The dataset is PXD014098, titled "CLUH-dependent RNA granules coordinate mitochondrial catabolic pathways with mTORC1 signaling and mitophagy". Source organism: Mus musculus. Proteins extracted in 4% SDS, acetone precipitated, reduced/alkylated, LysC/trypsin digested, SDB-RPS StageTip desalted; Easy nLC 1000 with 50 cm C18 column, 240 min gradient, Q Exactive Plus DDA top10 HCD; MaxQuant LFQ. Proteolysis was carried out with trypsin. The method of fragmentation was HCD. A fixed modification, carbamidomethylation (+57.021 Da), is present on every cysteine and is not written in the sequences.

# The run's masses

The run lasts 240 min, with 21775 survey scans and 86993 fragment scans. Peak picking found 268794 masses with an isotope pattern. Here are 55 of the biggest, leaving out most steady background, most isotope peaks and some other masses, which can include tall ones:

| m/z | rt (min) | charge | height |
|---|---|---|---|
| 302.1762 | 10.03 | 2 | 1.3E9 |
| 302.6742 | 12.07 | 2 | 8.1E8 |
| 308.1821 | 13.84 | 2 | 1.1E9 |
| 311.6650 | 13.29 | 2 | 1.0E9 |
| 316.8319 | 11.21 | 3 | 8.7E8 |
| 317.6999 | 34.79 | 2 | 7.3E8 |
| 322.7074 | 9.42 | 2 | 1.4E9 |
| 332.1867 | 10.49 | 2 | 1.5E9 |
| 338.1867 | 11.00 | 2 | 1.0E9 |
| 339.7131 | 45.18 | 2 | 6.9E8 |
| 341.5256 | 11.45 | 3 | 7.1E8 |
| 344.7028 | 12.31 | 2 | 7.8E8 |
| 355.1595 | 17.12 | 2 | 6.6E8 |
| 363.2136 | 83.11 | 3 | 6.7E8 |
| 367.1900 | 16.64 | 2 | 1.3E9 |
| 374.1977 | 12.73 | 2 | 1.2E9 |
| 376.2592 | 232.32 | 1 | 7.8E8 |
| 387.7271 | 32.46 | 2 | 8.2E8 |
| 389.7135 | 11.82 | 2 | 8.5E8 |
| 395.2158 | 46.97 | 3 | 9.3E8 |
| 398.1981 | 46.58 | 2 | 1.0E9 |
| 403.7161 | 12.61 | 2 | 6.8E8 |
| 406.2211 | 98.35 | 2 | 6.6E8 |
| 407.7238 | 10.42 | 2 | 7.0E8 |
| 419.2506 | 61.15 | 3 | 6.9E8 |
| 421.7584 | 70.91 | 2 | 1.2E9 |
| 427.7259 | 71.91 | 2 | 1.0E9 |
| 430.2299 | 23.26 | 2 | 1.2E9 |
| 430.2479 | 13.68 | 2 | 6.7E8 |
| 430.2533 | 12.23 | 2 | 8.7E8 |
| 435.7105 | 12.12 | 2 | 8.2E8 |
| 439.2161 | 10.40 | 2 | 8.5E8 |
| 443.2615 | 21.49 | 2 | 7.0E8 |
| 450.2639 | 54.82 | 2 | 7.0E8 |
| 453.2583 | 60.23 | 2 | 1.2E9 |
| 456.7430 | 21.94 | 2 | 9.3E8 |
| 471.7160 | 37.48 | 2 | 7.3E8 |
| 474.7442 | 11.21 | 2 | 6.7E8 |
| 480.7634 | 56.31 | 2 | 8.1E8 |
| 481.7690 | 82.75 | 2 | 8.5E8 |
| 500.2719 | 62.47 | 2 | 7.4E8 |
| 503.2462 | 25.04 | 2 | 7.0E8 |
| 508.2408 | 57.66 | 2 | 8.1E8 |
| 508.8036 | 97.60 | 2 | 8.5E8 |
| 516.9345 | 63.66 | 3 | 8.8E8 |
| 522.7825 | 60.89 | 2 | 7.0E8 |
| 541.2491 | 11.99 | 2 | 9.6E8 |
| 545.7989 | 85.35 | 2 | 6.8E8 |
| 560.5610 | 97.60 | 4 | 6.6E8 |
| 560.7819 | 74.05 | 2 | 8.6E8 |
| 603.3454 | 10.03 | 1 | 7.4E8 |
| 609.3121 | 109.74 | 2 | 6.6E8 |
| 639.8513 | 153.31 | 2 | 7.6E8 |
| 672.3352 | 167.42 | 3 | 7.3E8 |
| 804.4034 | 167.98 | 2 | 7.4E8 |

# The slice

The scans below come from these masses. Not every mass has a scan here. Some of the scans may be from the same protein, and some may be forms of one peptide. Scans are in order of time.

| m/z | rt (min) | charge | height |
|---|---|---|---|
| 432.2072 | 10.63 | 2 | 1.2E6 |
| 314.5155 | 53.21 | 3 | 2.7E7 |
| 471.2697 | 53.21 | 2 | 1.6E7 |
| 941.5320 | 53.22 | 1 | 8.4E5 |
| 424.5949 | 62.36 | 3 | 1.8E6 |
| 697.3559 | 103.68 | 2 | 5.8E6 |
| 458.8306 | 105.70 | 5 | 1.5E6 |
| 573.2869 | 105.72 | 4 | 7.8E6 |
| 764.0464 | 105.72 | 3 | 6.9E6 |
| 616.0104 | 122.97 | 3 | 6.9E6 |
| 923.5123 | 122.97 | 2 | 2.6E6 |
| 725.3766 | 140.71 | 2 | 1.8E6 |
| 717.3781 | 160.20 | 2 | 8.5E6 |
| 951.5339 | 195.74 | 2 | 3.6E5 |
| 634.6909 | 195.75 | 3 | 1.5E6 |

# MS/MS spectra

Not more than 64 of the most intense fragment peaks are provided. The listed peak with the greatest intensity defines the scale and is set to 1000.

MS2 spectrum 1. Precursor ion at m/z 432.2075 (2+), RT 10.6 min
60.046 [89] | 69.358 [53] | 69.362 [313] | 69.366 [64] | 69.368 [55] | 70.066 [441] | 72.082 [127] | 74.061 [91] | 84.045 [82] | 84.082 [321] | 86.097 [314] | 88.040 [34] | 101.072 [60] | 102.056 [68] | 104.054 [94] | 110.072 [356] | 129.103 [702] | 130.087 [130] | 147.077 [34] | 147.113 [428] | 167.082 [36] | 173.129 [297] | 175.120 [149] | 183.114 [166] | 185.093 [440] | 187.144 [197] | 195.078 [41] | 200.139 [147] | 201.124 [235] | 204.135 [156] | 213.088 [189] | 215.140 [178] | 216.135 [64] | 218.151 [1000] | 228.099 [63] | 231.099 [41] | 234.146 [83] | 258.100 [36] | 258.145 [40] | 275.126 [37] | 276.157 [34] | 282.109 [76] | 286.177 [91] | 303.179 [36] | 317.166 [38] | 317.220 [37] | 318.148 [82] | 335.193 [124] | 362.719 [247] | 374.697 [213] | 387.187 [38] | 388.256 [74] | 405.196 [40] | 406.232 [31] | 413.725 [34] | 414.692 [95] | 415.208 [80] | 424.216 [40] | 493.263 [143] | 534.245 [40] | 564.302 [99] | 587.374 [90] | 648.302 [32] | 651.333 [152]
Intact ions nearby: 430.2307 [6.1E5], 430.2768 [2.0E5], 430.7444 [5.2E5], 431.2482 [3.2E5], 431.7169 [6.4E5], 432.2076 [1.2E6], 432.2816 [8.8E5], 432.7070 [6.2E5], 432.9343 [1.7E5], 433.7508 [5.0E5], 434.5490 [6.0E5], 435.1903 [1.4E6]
Proposed peptide: DPSASATSK, high
Fragment assignments:
60.046 [89] (imm. S) | 69.358 [53] (?) | 69.362 [313] (?) | 69.366 [64] (?) | 69.368 [55] (?) | 70.066 [441] (imm. P) | 72.082 [127] (?) | 74.061 [91] (imm. T) | 84.045 [82] (?) | 84.082 [321] (imm. K-NH3) | 86.097 [314] (?) | 88.040 [34] (a1) | 101.072 [60] (?) | 102.056 [68] (?) | 104.054 [94] (?) | 110.072 [356] (?) | 129.103 [702] (y1-H2O) | 130.087 [130] (y1-NH3) | 147.077 [34] (?) | 147.113 [428] (y1) | 167.082 [36] (?) | 173.129 [297] (?) | 175.120 [149] (?) | 183.114 [166] (?) | 185.093 [440] (a2) | 187.144 [197] (?) | 195.078 [41] (b2-H2O) | 200.139 [147] (?) | 201.124 [235] (?) | 204.135 [156] (?) | 213.088 [189] (b2) | 215.140 [178] (?) | 216.135 [64] (y2-H2O) | 218.151 [1000] (?) | 228.099 [63] (?) | 231.099 [41] (?) | 234.146 [83] (y2) | 258.100 [36] (?) | 258.145 [40] (?) | 275.126 [37] (?) | 276.157 [34] (?) | 282.109 [76] (b3-H2O) | 286.177 [91] (?) | 303.179 [36] (?) | 317.166 [38] (y7-H2O^2) | 317.220 [37] (?) | 318.148 [82] (?) | 335.193 [124] (y3) | 362.719 [247] (?) | 374.697 [213] (y8^2) | 387.187 [38] (?) | 388.256 [74] (?) | 405.196 [40] (?) | 406.232 [31] (y4) | 413.725 [34] (?) | 414.692 [95] (?) | 415.208 [80] (?) | 424.216 [40] (?) | 493.263 [143] (y5) | 534.245 [40] (?) | 564.302 [99] (y6) | 587.374 [90] (?) | 648.302 [32] (?) | 651.333 [152] (y7)

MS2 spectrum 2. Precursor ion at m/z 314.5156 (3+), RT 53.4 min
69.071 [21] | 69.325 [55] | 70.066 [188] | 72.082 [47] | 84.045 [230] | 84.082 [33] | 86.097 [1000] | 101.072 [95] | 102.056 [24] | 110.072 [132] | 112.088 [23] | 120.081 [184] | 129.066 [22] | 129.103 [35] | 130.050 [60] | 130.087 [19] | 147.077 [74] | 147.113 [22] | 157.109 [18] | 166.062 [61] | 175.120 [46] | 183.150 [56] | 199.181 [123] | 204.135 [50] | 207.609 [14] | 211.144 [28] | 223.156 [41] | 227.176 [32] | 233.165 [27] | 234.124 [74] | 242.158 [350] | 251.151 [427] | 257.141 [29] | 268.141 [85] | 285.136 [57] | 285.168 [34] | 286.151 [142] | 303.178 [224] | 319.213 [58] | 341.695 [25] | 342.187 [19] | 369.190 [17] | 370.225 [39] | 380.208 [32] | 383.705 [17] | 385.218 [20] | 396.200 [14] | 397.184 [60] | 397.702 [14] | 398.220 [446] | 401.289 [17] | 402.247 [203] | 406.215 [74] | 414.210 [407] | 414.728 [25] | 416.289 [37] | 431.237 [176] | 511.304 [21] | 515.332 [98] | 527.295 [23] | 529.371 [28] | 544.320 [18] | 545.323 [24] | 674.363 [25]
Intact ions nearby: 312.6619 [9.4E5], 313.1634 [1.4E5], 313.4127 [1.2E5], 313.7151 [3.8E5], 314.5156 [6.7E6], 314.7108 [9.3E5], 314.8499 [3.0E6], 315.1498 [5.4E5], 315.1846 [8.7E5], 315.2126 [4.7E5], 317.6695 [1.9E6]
Proposed peptide: LHFLQRQ, high
Fragment assignments:
69.071 [21] (?) | 69.325 [55] (?) | 70.066 [188] (?) | 72.082 [47] (?) | 84.045 [230] (imm. Q-NH3) | 84.082 [33] (?) | 86.097 [1000] (imm. L/I) | 101.072 [95] (imm. Q) | 102.056 [24] (?) | 110.072 [132] (imm. H) | 112.088 [23] (imm. R-NH3) | 120.081 [184] (imm. F) | 129.066 [22] (y1-H2O) | 129.103 [35] (?) | 130.050 [60] (y1-NH3) | 130.087 [19] (?) | 147.077 [74] (y1) | 147.113 [22] (?) | 157.109 [18] (?) | 166.062 [61] (?) | 175.120 [46] (?) | 183.150 [56] (?) | 199.181 [123] (?) | 204.135 [50] (?) | 207.609 [14] (y3-NH3^2) | 211.144 [28] (?) | 223.156 [41] (a2) | 227.176 [32] (?) | 233.165 [27] (?) | 234.124 [74] (?) | 242.158 [350] (?) | 251.151 [427] (b2) | 257.141 [29] (HF-CO internal) | 268.141 [85] (?) | 285.136 [57] (HF internal) | 285.168 [34] (y2-H2O) | 286.151 [142] (y2-NH3) | 303.178 [224] (y2) | 319.213 [58] (?) | 341.695 [25] (?) | 342.187 [19] (?) | 369.190 [17] (?) | 370.225 [39] (a3) | 380.208 [32] (b3-H2O) | 383.705 [17] (?) | 385.218 [20] (?) | 396.200 [14] (?) | 397.184 [60] (?) | 397.702 [14] (?) | 398.220 [446] (b3) | 401.289 [17] (?) | 402.247 [203] (?) | 406.215 [74] (y6-NH3^2) | 414.210 [407] (y3-NH3) | 414.728 [25] (y6^2) | 416.289 [37] (?) | 431.237 [176] (y3) | 511.304 [21] (b4) | 515.332 [98] (?) | 527.295 [23] (y4-NH3) | 529.371 [28] (?) | 544.320 [18] (y4) | 545.323 [24] (FLQR internal) | 674.363 [25] (y5-NH3)

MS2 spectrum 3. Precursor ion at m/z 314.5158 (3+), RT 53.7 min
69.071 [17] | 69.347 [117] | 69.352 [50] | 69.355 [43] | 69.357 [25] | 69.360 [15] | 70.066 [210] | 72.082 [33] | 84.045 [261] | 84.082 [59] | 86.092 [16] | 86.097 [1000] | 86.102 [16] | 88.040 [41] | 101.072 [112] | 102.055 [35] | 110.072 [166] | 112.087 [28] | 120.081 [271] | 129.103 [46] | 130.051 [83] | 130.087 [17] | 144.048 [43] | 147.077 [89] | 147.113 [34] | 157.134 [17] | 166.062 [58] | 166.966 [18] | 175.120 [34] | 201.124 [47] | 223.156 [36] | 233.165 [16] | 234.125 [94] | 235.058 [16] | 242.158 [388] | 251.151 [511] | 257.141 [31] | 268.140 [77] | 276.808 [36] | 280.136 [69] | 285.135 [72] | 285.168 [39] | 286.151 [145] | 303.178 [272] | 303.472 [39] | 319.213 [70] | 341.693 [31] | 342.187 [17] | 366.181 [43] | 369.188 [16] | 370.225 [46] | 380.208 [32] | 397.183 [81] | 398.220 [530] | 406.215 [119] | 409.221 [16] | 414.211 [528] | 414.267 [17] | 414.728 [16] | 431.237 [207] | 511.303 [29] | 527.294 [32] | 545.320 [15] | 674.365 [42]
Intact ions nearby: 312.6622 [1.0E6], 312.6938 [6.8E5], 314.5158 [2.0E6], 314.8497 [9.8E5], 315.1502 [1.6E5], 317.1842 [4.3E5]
The same precursor as scan 2 and at about the same time. The peaks in common include that scan's b2, b3, b4, y1, y2, y3 and y6^2.
Proposed peptide: LHFLQRQ, fairly high
Fragment assignments:
69.071 [17] (?) | 69.347 [117] (?) | 69.352 [50] (?) | 69.355 [43] (?) | 69.357 [25] (?) | 69.360 [15] (?) | 70.066 [210] (?) | 72.082 [33] (?) | 84.045 [261] (imm. Q-NH3) | 84.082 [59] (?) | 86.092 [16] (?) | 86.097 [1000] (imm. L/I) | 86.102 [16] (?) | 88.040 [41] (?) | 101.072 [112] (imm. Q) | 102.055 [35] (?) | 110.072 [166] (imm. H) | 112.087 [28] (imm. R-NH3) | 120.081 [271] (imm. F) | 129.103 [46] (?) | 130.051 [83] (y1-NH3) | 130.087 [17] (?) | 144.048 [43] (?) | 147.077 [89] (y1) | 147.113 [34] (?) | 157.134 [17] (?) | 166.062 [58] (?) | 166.966 [18] (?) | 175.120 [34] (?) | 201.124 [47] (?) | 223.156 [36] (a2) | 233.165 [16] (?) | 234.125 [94] (?) | 235.058 [16] (?) | 242.158 [388] (?) | 251.151 [511] (b2) | 257.141 [31] (HF-CO internal) | 268.140 [77] (?) | 276.808 [36] (?) | 280.136 [69] (?) | 285.135 [72] (HF internal) | 285.168 [39] (y2-H2O) | 286.151 [145] (y2-NH3) | 303.178 [272] (y2) | 303.472 [39] (?) | 319.213 [70] (?) | 341.693 [31] (?) | 342.187 [17] (?) | 366.181 [43] (?) | 369.188 [16] (?) | 370.225 [46] (a3) | 380.208 [32] (b3-H2O) | 397.183 [81] (?) | 398.220 [530] (b3) | 406.215 [119] (y6-NH3^2) | 409.221 [16] (?) | 414.211 [528] (y3-NH3) | 414.267 [17] (?) | 414.728 [16] (y6^2) | 431.237 [207] (y3) | 511.303 [29] (b4) | 527.294 [32] (y4-NH3) | 545.320 [15] (FLQR internal) | 674.365 [42] (y5-NH3)

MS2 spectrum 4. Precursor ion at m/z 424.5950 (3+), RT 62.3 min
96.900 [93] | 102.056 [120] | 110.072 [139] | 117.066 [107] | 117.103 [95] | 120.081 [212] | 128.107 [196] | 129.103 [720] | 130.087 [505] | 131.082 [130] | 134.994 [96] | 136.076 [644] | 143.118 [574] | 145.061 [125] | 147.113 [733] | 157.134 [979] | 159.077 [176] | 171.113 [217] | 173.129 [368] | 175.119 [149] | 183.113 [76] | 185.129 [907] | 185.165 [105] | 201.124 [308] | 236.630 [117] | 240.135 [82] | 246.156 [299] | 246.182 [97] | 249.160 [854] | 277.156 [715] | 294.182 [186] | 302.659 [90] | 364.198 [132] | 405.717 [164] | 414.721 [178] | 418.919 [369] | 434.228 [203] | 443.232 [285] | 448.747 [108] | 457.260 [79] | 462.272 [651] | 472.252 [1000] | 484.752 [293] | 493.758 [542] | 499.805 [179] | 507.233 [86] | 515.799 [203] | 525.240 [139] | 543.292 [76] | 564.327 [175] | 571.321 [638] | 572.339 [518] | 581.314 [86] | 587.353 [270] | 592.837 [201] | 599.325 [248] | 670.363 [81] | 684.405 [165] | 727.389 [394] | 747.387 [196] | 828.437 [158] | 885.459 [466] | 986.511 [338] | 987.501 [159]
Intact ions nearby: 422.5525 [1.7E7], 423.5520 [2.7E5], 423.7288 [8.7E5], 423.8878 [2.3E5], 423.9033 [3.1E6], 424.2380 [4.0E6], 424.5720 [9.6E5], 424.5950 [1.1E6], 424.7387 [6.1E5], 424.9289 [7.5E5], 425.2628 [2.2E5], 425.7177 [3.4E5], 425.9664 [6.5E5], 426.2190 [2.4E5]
Proposed peptide: KISRLDAELVK, fairly high
Fragment assignments:
96.900 [93] (?) | 102.056 [120] (imm. E) | 110.072 [139] (?) | 117.066 [107] (?) | 117.103 [95] (?) | 120.081 [212] (?) | 128.107 [196] (?) | 129.103 [720] (y1-H2O) | 130.087 [505] (y1-NH3) | 131.082 [130] (?) | 134.994 [96] (?) | 136.076 [644] (?) | 143.118 [574] (?) | 145.061 [125] (?) | 147.113 [733] (y1) | 157.134 [979] (?) | 159.077 [176] (?) | 171.113 [217] (?) | 173.129 [368] (?) | 175.119 [149] (?) | 183.113 [76] (?) | 185.129 [907] (?) | 185.165 [105] (?) | 201.124 [308] (?) | 236.630 [117] (?) | 240.135 [82] (?) | 246.156 [299] (?) | 246.182 [97] (y2) | 249.160 [854] (?) | 277.156 [715] (?) | 294.182 [186] (?) | 302.659 [90] (?) | 364.198 [132] (?) | 405.717 [164] (?) | 414.721 [178] (?) | 418.919 [369] (prec-NH3^3) | 434.228 [203] (?) | 443.232 [285] (?) | 448.747 [108] (b8-NH3^2) | 457.260 [79] (b8^2) | 462.272 [651] (?) | 472.252 [1000] (?) | 484.752 [293] (?) | 493.758 [542] (?) | 499.805 [179] (?) | 507.233 [86] (?) | 515.799 [203] (y9^2) | 525.240 [139] (?) | 543.292 [76] (?) | 564.327 [175] (?) | 571.321 [638] (?) | 572.339 [518] (y10^2) | 581.314 [86] (?) | 587.353 [270] (?) | 592.837 [201] (?) | 599.325 [248] (?) | 670.363 [81] (?) | 684.405 [165] (?) | 727.389 [394] (?) | 747.387 [196] (?) | 828.437 [158] (?) | 885.459 [466] (?) | 986.511 [338] (?) | 987.501 [159] (?)

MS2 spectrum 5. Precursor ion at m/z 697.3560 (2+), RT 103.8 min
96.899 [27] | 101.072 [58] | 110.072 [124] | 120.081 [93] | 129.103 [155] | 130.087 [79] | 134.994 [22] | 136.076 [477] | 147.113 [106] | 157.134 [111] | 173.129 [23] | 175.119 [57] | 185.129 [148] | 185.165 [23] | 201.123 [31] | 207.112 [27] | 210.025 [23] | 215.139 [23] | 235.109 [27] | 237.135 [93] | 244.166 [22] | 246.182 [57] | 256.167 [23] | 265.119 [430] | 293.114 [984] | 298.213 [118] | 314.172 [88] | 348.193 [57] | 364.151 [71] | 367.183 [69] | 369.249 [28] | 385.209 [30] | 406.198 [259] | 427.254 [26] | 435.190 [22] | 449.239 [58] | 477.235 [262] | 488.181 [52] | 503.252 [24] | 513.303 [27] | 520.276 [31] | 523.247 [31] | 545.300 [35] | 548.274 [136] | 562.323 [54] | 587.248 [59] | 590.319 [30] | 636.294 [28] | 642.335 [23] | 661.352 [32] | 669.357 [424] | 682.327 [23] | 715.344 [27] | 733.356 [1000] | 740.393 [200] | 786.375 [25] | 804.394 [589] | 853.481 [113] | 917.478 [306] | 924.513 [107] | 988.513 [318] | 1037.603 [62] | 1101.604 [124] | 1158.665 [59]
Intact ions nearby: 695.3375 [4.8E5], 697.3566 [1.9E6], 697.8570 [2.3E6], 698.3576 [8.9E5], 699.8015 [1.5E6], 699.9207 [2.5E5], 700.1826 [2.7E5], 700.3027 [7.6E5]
Proposed peptide: YEIALAPGM[Oxidation]GEVK, high
Fragment assignments:
96.899 [27] (?) | 101.072 [58] (?) | 110.072 [124] (?) | 120.081 [93] (?) | 129.103 [155] (y1-H2O) | 130.087 [79] (y1-NH3) | 134.994 [22] (?) | 136.076 [477] (imm. Y) | 147.113 [106] (y1) | 157.134 [111] (IA-CO internal) | 173.129 [23] (?) | 175.119 [57] (?) | 185.129 [148] (IA internal) | 185.165 [23] (?) | 201.123 [31] (?) | 207.112 [27] (?) | 210.025 [23] (?) | 215.139 [23] (?) | 235.109 [27] (?) | 237.135 [93] (?) | 244.166 [22] (?) | 246.182 [57] (y2) | 256.167 [23] (ALA internal) | 265.119 [430] (a2) | 293.114 [984] (b2) | 298.213 [118] (IAL internal) | 314.172 [88] (EIA internal) | 348.193 [57] (?) | 364.151 [71] (?) | 367.183 [69] (y7^2) | 369.249 [28] (IALA internal) | 385.209 [30] (?) | 406.198 [259] (b3) | 427.254 [26] (EIAL internal) | 435.190 [22] (?) | 449.239 [58] (a4) | 477.235 [262] (b4) | 488.181 [52] (PGM[Oxidation]GE internal) | 503.252 [24] (?) | 513.303 [27] (?) | 520.276 [31] (?) | 523.247 [31] (?) | 545.300 [35] (?) | 548.274 [136] (?) | 562.323 [54] (a5) | 587.248 [59] (PGM[Oxidation]GEV internal) | 590.319 [30] (b5) | 636.294 [28] (?) | 642.335 [23] (?) | 661.352 [32] (b6) | 669.357 [424] (y7-CH4SO) | 682.327 [23] (?) | 715.344 [27] (y7-H2O) | 733.356 [1000] (y7) | 740.393 [200] (b7-H2O) | 786.375 [25] (y8-H2O) | 804.394 [589] (y8) | 853.481 [113] (y9-CH4SO) | 917.478 [306] (y9) | 924.513 [107] (y10-CH4SO) | 988.513 [318] (y10) | 1037.603 [62] (y11-CH4SO) | 1101.604 [124] (y11) | 1158.665 [59] (?)

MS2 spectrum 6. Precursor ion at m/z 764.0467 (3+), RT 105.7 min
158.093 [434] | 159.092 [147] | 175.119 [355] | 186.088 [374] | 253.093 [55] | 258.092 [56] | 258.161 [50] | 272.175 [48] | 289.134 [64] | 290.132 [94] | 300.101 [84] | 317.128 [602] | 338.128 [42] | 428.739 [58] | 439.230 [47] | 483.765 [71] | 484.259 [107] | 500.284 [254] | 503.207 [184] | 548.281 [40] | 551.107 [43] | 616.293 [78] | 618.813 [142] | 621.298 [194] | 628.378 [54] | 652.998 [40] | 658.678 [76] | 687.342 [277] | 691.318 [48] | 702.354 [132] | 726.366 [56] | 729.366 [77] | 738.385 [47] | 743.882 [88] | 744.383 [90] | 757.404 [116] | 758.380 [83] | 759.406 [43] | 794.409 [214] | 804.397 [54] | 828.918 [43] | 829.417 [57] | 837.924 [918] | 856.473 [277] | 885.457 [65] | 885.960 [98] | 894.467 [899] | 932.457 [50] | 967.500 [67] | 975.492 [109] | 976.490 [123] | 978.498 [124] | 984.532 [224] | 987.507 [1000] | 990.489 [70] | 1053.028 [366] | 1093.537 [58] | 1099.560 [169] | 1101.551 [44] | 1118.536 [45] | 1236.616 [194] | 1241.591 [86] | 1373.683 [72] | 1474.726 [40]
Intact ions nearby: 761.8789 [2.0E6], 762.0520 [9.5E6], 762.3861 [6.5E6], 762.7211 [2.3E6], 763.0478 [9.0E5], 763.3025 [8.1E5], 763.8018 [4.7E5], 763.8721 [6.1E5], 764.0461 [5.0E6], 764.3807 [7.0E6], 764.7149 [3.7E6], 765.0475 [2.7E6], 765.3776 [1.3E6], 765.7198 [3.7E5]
Proposed peptide: NAMWLSTIHHDQPMKPLDR, high
Fragment assignments:
158.093 [434] (a2) | 159.092 [147] (imm. W) | 175.119 [355] (y1) | 186.088 [374] (b2) | 253.093 [55] (HD internal) | 258.092 [56] (?) | 258.161 [50] (?) | 272.175 [48] (?) | 289.134 [64] (a3) | 290.132 [94] (?) | 300.101 [84] (b3-NH3) | 317.128 [602] (b3) | 338.128 [42] (?) | 428.739 [58] (y7^2) | 439.230 [47] (STIH internal) | 483.765 [71] (y8-H2O^2) | 484.259 [107] (y8-NH3^2) | 500.284 [254] (y4) | 503.207 [184] (b4) | 548.281 [40] (?) | 551.107 [43] (?) | 616.293 [78] (b5) | 618.813 [142] (y10^2) | 621.298 [194] (?) | 628.378 [54] (y5) | 652.998 [40] (?) | 658.678 [76] (y16^3) | 687.342 [277] (y11^2) | 691.318 [48] (?) | 702.354 [132] (y17^3) | 726.366 [56] (?) | 729.366 [77] (?) | 738.385 [47] (?) | 743.882 [88] (y12^2) | 744.383 [90] (y12^2 13C) | 757.404 [116] (?) | 758.380 [83] (?) | 759.406 [43] (?) | 794.409 [214] (y13^2) | 804.397 [54] (?) | 828.918 [43] (y14-H2O^2) | 829.417 [57] (y14-NH3^2) | 837.924 [918] (y14^2) | 856.473 [277] (y7) | 885.457 [65] (y15-H2O^2) | 885.960 [98] (y15-NH3^2) | 894.467 [899] (y15^2) | 932.457 [50] (?) | 967.500 [67] (y8-NH3) | 975.492 [109] (?) | 976.490 [123] (?) | 978.498 [124] (y16-H2O^2) | 984.532 [224] (y8) | 987.507 [1000] (y16^2) | 990.489 [70] (?) | 1053.028 [366] (y17^2) | 1093.537 [58] (?) | 1099.560 [169] (y9) | 1101.551 [44] (?) | 1118.536 [45] (?) | 1236.616 [194] (y10) | 1241.591 [86] (?) | 1373.683 [72] (y11) | 1474.726 [40] (?)

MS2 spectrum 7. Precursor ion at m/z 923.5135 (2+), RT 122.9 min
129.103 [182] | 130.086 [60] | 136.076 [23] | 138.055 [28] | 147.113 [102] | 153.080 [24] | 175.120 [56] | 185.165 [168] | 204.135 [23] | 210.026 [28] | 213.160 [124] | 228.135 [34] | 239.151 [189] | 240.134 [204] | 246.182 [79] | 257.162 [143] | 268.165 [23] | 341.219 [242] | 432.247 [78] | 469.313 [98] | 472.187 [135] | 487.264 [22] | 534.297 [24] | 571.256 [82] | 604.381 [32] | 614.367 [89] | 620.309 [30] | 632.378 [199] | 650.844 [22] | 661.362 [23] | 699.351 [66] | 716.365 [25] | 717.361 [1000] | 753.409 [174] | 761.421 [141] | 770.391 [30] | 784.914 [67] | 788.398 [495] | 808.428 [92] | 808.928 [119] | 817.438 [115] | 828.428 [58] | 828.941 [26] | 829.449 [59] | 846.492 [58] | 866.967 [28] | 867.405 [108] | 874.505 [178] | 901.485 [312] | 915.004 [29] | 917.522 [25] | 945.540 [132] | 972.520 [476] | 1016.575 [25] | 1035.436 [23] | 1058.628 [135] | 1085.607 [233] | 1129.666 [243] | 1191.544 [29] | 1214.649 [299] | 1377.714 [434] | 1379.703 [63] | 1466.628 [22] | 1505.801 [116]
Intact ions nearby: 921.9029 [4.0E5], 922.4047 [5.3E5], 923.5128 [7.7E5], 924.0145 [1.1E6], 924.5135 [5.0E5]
Proposed peptide: LVQKYEIALAPGMGEVK, high
Fragment assignments:
129.103 [182] (y1-H2O) | 130.086 [60] (y1-NH3) | 136.076 [23] (imm. Y) | 138.055 [28] (?) | 147.113 [102] (y1) | 153.080 [24] (?) | 175.120 [56] (?) | 185.165 [168] (a2) | 204.135 [23] (?) | 210.026 [28] (?) | 213.160 [124] (b2) | 228.135 [34] (VQ internal) | 239.151 [189] (?) | 240.134 [204] (?) | 246.182 [79] (y2) | 257.162 [143] (QK internal) | 268.165 [23] (?) | 341.219 [242] (b3) | 432.247 [78] (y4) | 469.313 [98] (b4) | 472.187 [135] (PGMGE internal) | 487.264 [22] (?) | 534.297 [24] (y11-H2O^2) | 571.256 [82] (PGMGEV internal) | 604.381 [32] (a5) | 614.367 [89] (b5-H2O) | 620.309 [30] (y6) | 632.378 [199] (b5) | 650.844 [22] (?) | 661.362 [23] (?) | 699.351 [66] (y7-H2O) | 716.365 [25] (?) | 717.361 [1000] (y7) | 753.409 [174] (y14^2) | 761.421 [141] (b6) | 770.391 [30] (y8-H2O) | 784.914 [67] (?) | 788.398 [495] (y8) | 808.428 [92] (y15-H2O^2) | 808.928 [119] (y15-NH3^2) | 817.438 [115] (y15^2) | 828.428 [58] (?) | 828.941 [26] (?) | 829.449 [59] (?) | 846.492 [58] (?) | 866.967 [28] (y16^2) | 867.405 [108] (?) | 874.505 [178] (b7) | 901.485 [312] (y9) | 915.004 [29] (prec-NH3^2) | 917.522 [25] (?) | 945.540 [132] (b8) | 972.520 [476] (y10) | 1016.575 [25] (?) | 1035.436 [23] (?) | 1058.628 [135] (b9) | 1085.607 [233] (y11) | 1129.666 [243] (b10) | 1191.544 [29] (?) | 1214.649 [299] (y12) | 1377.714 [434] (y13) | 1379.703 [63] (?) | 1466.628 [22] (?) | 1505.801 [116] (y14)

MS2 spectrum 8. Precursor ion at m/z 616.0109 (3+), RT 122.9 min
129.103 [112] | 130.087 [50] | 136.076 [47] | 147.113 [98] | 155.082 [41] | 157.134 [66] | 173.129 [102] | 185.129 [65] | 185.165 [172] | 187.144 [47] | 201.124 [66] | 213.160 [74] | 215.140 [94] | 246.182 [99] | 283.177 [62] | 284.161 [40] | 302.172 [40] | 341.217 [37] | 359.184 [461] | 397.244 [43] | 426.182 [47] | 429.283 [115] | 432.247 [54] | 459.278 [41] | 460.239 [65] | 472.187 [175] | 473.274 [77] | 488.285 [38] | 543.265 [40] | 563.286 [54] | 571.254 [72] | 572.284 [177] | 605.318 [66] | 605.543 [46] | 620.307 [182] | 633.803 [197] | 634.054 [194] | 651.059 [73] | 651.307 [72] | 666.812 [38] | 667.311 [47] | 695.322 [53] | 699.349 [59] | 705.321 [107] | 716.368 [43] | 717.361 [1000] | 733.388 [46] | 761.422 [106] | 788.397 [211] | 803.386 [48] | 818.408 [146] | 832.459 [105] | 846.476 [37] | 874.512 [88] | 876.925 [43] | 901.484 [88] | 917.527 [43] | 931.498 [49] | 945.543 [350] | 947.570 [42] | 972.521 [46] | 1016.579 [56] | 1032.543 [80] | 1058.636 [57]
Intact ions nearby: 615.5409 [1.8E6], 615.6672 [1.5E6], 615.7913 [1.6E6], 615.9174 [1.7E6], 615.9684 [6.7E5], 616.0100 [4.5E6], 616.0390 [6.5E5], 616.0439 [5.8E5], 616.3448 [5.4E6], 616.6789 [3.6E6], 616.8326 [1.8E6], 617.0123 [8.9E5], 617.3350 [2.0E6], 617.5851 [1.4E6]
Same neutral mass as scan 7, in a different charge state and at about the same time. The peaks in common include scan 7's y1, y2, y4, y6, y7, y8, y9 and y10.
Proposed peptide: LVQKYEIALAPGMGEVK, high
Fragment assignments:
129.103 [112] (y1-H2O) | 130.087 [50] (y1-NH3) | 136.076 [47] (imm. Y) | 147.113 [98] (y1) | 155.082 [41] (PG internal) | 157.134 [66] (IA-CO internal) | 173.129 [102] (?) | 185.129 [65] (IA internal) | 185.165 [172] (a2) | 187.144 [47] (?) | 201.124 [66] (?) | 213.160 [74] (b2) | 215.140 [94] (?) | 246.182 [99] (y2) | 283.177 [62] (?) | 284.161 [40] (?) | 302.172 [40] (?) | 341.217 [37] (b3) | 359.184 [461] (y7^2) | 397.244 [43] (?) | 426.182 [47] (?) | 429.283 [115] (?) | 432.247 [54] (y4) | 459.278 [41] (?) | 460.239 [65] (?) | 472.187 [175] (PGMGE internal) | 473.274 [77] (b8^2) | 488.285 [38] (?) | 543.265 [40] (?) | 563.286 [54] (y5) | 571.254 [72] (PGMGEV internal) | 572.284 [177] (?) | 605.318 [66] (?) | 605.543 [46] (?) | 620.307 [182] (y6) | 633.803 [197] (?) | 634.054 [194] (?) | 651.059 [73] (?) | 651.307 [72] (?) | 666.812 [38] (?) | 667.311 [47] (?) | 695.322 [53] (?) | 699.349 [59] (y7-H2O) | 705.321 [107] (?) | 716.368 [43] (?) | 717.361 [1000] (y7) | 733.388 [46] (?) | 761.422 [106] (b6) | 788.397 [211] (y8) | 803.386 [48] (?) | 818.408 [146] (?) | 832.459 [105] (?) | 846.476 [37] (?) | 874.512 [88] (b7) | 876.925 [43] (?) | 901.484 [88] (y9) | 917.527 [43] (?) | 931.498 [49] (?) | 945.543 [350] (b8) | 947.570 [42] (?) | 972.521 [46] (y10) | 1016.579 [56] (?) | 1032.543 [80] (?) | 1058.636 [57] (b9)

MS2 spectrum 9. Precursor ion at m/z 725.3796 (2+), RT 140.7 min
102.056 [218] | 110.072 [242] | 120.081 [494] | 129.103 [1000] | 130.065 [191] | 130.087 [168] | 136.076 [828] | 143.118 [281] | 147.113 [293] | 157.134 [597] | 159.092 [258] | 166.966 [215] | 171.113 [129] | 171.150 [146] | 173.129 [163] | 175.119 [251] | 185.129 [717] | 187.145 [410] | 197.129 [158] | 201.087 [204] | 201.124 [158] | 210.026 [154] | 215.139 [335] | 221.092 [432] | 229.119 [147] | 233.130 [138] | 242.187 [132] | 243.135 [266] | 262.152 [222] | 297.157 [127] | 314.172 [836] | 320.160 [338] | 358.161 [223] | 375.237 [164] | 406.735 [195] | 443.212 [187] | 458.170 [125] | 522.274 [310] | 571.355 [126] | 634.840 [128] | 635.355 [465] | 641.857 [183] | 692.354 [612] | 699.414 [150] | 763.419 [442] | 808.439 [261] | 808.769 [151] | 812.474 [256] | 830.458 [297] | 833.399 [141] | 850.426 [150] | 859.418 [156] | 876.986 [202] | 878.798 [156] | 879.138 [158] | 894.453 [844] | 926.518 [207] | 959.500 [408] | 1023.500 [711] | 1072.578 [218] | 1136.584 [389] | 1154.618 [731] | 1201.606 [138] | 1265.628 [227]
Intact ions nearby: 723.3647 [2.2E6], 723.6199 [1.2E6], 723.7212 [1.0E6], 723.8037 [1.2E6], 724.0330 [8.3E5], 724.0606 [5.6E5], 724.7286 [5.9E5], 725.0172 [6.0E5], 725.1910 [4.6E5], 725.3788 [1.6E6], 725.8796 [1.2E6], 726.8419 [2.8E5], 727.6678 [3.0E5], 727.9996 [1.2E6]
Proposed peptide: IAELEMQLM[Oxidation]LSR, high
Fragment assignments:
102.056 [218] (imm. E) | 110.072 [242] (?) | 120.081 [494] (?) | 129.103 [1000] (?) | 130.065 [191] (?) | 130.087 [168] (?) | 136.076 [828] (?) | 143.118 [281] (?) | 147.113 [293] (?) | 157.134 [597] (a2) | 159.092 [258] (?) | 166.966 [215] (?) | 171.113 [129] (?) | 171.150 [146] (?) | 173.129 [163] (?) | 175.119 [251] (y1) | 185.129 [717] (b2) | 187.145 [410] (?) | 197.129 [158] (?) | 201.087 [204] (?) | 201.124 [158] (?) | 210.026 [154] (?) | 215.139 [335] (?) | 221.092 [432] (?) | 229.119 [147] (?) | 233.130 [138] (?) | 242.187 [132] (?) | 243.135 [266] (?) | 262.152 [222] (y2) | 297.157 [127] (?) | 314.172 [836] (b3) | 320.160 [338] (?) | 358.161 [223] (?) | 375.237 [164] (y3) | 406.735 [195] (?) | 443.212 [187] (AELE internal) | 458.170 [125] (?) | 522.274 [310] (y4) | 571.355 [126] (y5-CH4SO) | 634.840 [128] (?) | 635.355 [465] (y5) | 641.857 [183] (?) | 692.354 [612] (?) | 699.414 [150] (y6-CH4SO) | 763.419 [442] (y6) | 808.439 [261] (?) | 808.769 [151] (?) | 812.474 [256] (?) | 830.458 [297] (y7-CH4SO) | 833.399 [141] (?) | 850.426 [150] (?) | 859.418 [156] (?) | 876.986 [202] (?) | 878.798 [156] (?) | 879.138 [158] (?) | 894.453 [844] (y7) | 926.518 [207] (?) | 959.500 [408] (y8-CH4SO) | 1023.500 [711] (y8) | 1072.578 [218] (?) | 1136.584 [389] (y9) | 1154.618 [731] (?) | 1201.606 [138] (?) | 1265.628 [227] (y10)

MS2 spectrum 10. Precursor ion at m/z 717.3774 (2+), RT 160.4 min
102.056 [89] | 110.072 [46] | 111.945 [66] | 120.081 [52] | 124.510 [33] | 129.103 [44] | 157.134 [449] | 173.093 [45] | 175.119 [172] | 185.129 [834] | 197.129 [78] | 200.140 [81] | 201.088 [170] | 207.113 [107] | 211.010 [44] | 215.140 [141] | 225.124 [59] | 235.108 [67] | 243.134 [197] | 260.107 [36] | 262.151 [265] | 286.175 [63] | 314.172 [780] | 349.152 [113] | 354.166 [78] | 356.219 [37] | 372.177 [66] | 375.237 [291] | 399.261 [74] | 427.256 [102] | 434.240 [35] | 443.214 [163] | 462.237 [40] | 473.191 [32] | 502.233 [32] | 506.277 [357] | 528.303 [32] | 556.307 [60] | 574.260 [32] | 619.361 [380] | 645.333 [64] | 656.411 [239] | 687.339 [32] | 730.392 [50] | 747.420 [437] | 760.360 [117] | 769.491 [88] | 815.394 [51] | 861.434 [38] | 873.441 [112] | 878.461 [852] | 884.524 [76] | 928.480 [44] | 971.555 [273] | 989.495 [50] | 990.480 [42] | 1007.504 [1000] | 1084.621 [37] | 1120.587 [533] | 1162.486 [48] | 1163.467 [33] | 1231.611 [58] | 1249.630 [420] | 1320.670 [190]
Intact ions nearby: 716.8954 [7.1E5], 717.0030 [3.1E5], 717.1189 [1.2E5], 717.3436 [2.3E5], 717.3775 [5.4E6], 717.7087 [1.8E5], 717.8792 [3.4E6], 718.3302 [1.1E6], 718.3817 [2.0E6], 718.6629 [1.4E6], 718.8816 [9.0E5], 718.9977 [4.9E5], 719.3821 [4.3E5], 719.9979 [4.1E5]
Against scan 9, this peptide measures about 16.00 Da lighter. Recurring here: that scan's b2, b3, y1, y2 and y3. Moved by the same mass: that scan's y4 to 506.277, y5 to 619.361, y6 to 747.420, y7 to 878.461, y8 to 1007.504.
Proposed peptide: IAELEMQLMLSR, high
Fragment assignments:
102.056 [89] (imm. E) | 110.072 [46] (?) | 111.945 [66] (?) | 120.081 [52] (?) | 124.510 [33] (?) | 129.103 [44] (?) | 157.134 [449] (a2) | 173.093 [45] (AE-CO internal) | 175.119 [172] (y1) | 185.129 [834] (b2) | 197.129 [78] (?) | 200.140 [81] (?) | 201.088 [170] (AE internal) | 207.113 [107] (?) | 211.010 [44] (?) | 215.140 [141] (EL-CO internal) | 225.124 [59] (EL-H2O internal) | 235.108 [67] (?) | 243.134 [197] (EL internal) | 260.107 [36] (MQ internal) | 262.151 [265] (y2) | 286.175 [63] (a3) | 314.172 [780] (b3) | 349.152 [113] (?) | 354.166 [78] (ELE-H2O internal) | 356.219 [37] (?) | 372.177 [66] (ELE internal) | 375.237 [291] (y3) | 399.261 [74] (a4) | 427.256 [102] (b4) | 434.240 [35] (?) | 443.214 [163] (AELE internal) | 462.237 [40] (?) | 473.191 [32] (?) | 502.233 [32] (LEMQ internal) | 506.277 [357] (y4) | 528.303 [32] (?) | 556.307 [60] (?) | 574.260 [32] (?) | 619.361 [380] (y5) | 645.333 [64] (?) | 656.411 [239] (?) | 687.339 [32] (b6) | 730.392 [50] (y6-NH3) | 747.420 [437] (y6) | 760.360 [117] (?) | 769.491 [88] (?) | 815.394 [51] (b7) | 861.434 [38] (y7-NH3) | 873.441 [112] (?) | 878.461 [852] (y7) | 884.524 [76] (?) | 928.480 [44] (b8) | 971.555 [273] (?) | 989.495 [50] (y8-H2O) | 990.480 [42] (y8-NH3) | 1007.504 [1000] (y8) | 1084.621 [37] (?) | 1120.587 [533] (y9) | 1162.486 [48] (?) | 1163.467 [33] (?) | 1231.611 [58] (y10-H2O) | 1249.630 [420] (y10) | 1320.670 [190] (y11)
Probably co-isolated: SFNISDIPVTAIR (2+, m/z 716.89): b2 235.108, b3 349.152, b4 462.237, y6 656.411, y7 769.491, y8 884.524, y9 971.555

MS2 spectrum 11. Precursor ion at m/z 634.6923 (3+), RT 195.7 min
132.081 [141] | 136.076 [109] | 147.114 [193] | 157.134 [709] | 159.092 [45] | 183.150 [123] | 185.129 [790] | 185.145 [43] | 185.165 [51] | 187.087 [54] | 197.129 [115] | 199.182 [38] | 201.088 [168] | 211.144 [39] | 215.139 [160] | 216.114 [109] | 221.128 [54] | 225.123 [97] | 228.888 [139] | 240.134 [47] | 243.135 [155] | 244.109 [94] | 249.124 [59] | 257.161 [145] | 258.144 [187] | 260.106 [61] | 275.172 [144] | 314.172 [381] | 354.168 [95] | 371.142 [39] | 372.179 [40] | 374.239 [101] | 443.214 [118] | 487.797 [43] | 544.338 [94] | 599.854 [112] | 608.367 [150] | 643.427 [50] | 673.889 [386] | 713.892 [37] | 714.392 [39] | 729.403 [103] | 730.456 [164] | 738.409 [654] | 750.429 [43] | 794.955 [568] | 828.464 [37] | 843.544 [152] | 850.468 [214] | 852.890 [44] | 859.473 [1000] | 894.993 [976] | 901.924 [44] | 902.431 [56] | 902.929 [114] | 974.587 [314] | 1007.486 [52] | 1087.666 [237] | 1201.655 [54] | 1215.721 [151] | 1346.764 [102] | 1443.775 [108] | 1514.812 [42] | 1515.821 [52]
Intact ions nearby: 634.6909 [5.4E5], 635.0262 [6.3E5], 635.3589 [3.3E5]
Against scan 10, this peptide measures about 468.31 Da heavier. The peaks in common include that scan's b2 and b3. Shifted by that mass: scan 10's y1 to 643.427 (y5 here), y2 to 730.456 (y6 here), y3 to 843.544 (y7 here), y4 to 974.587 (y8 here), y5 to 1087.666 (y9 here).
Proposed peptide: IAELEMQLMLSRLVQK, high
Fragment assignments:
132.081 [141] (?) | 136.076 [109] (?) | 147.114 [193] (y1) | 157.134 [709] (a2) | 159.092 [45] (?) | 183.150 [123] (?) | 185.129 [790] (b2) | 185.145 [43] (?) | 185.165 [51] (?) | 187.087 [54] (?) | 197.129 [115] (?) | 199.182 [38] (?) | 201.088 [168] (AE internal) | 211.144 [39] (?) | 215.139 [160] (EL-CO internal) | 216.114 [109] (?) | 221.128 [54] (?) | 225.123 [97] (EL-H2O internal) | 228.888 [139] (?) | 240.134 [47] (?) | 243.135 [155] (EL internal) | 244.109 [94] (?) | 249.124 [59] (?) | 257.161 [145] (y2-H2O) | 258.144 [187] (y2-NH3) | 260.106 [61] (MQ internal) | 275.172 [144] (y2) | 314.172 [381] (b3) | 354.168 [95] (ELE-H2O internal) | 371.142 [39] (?) | 372.179 [40] (ELE internal) | 374.239 [101] (y3) | 443.214 [118] (AELE internal) | 487.797 [43] (y8^2) | 544.338 [94] (y9^2) | 599.854 [112] (y10-NH3^2) | 608.367 [150] (y10^2) | 643.427 [50] (y5) | 673.889 [386] (y11^2) | 713.892 [37] (?) | 714.392 [39] (?) | 729.403 [103] (y12-H2O^2) | 730.456 [164] (y6) | 738.409 [654] (y12^2) | 750.429 [43] (?) | 794.955 [568] (y13^2) | 828.464 [37] (?) | 843.544 [152] (y7) | 850.468 [214] (y14-H2O^2) | 852.890 [44] (?) | 859.473 [1000] (y14^2) | 894.993 [976] (y15^2) | 901.924 [44] (?) | 902.431 [56] (?) | 902.929 [114] (?) | 974.587 [314] (y8) | 1007.486 [52] (?) | 1087.666 [237] (y9) | 1201.655 [54] (?) | 1215.721 [151] (y10) | 1346.764 [102] (y11) | 1443.775 [108] (?) | 1514.812 [42] (?) | 1515.821 [52] (?)

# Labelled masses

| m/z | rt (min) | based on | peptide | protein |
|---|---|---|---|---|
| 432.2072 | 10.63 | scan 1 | DPSASATSK | Matr3 |
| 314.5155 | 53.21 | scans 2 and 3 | LHFLQRQ | Cyp27a1 |
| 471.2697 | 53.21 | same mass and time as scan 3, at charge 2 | LHFLQRQ | Cyp27a1 |
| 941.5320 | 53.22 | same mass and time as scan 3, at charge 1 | LHFLQRQ | Cyp27a1 |
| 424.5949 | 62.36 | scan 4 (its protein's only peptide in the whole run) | KISRLDAELVK | Chmp5 (rests on one peptide) |
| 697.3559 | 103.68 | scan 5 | YEIALAPGM[Oxidation]GEVK | Cyp27a1 |
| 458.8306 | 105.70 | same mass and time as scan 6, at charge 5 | NAMWLSTIHHDQPMKPLDR | a variant or close relative of Ugt2b17 |
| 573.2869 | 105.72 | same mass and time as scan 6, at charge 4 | NAMWLSTIHHDQPMKPLDR | a variant or close relative of Ugt2b17 |
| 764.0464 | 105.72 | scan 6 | NAMWLSTIHHDQPMKPLDR | a variant or close relative of Ugt2b17 |
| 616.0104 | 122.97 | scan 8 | LVQKYEIALAPGMGEVK | Cyp27a1 |
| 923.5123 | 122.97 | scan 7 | LVQKYEIALAPGMGEVK | Cyp27a1 |
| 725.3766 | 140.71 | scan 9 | IAELEMQLM[Oxidation]LSR | Cyp27a1 |
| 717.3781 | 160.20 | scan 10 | IAELEMQLMLSR | Cyp27a1 |
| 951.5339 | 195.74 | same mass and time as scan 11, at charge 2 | IAELEMQLMLSRLVQK | Cyp27a1 |
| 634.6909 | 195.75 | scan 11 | IAELEMQLMLSRLVQK | Cyp27a1 |

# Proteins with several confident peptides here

- Scans 2, 3, 5, 7, 8, 9, 10 and 11: 5 peptides of Sterol 26-hydroxylase, mitochondrial (Cyp27a1, Q9DBG1). These scans cover residues 484-512 and 527-533 of its 533 residues.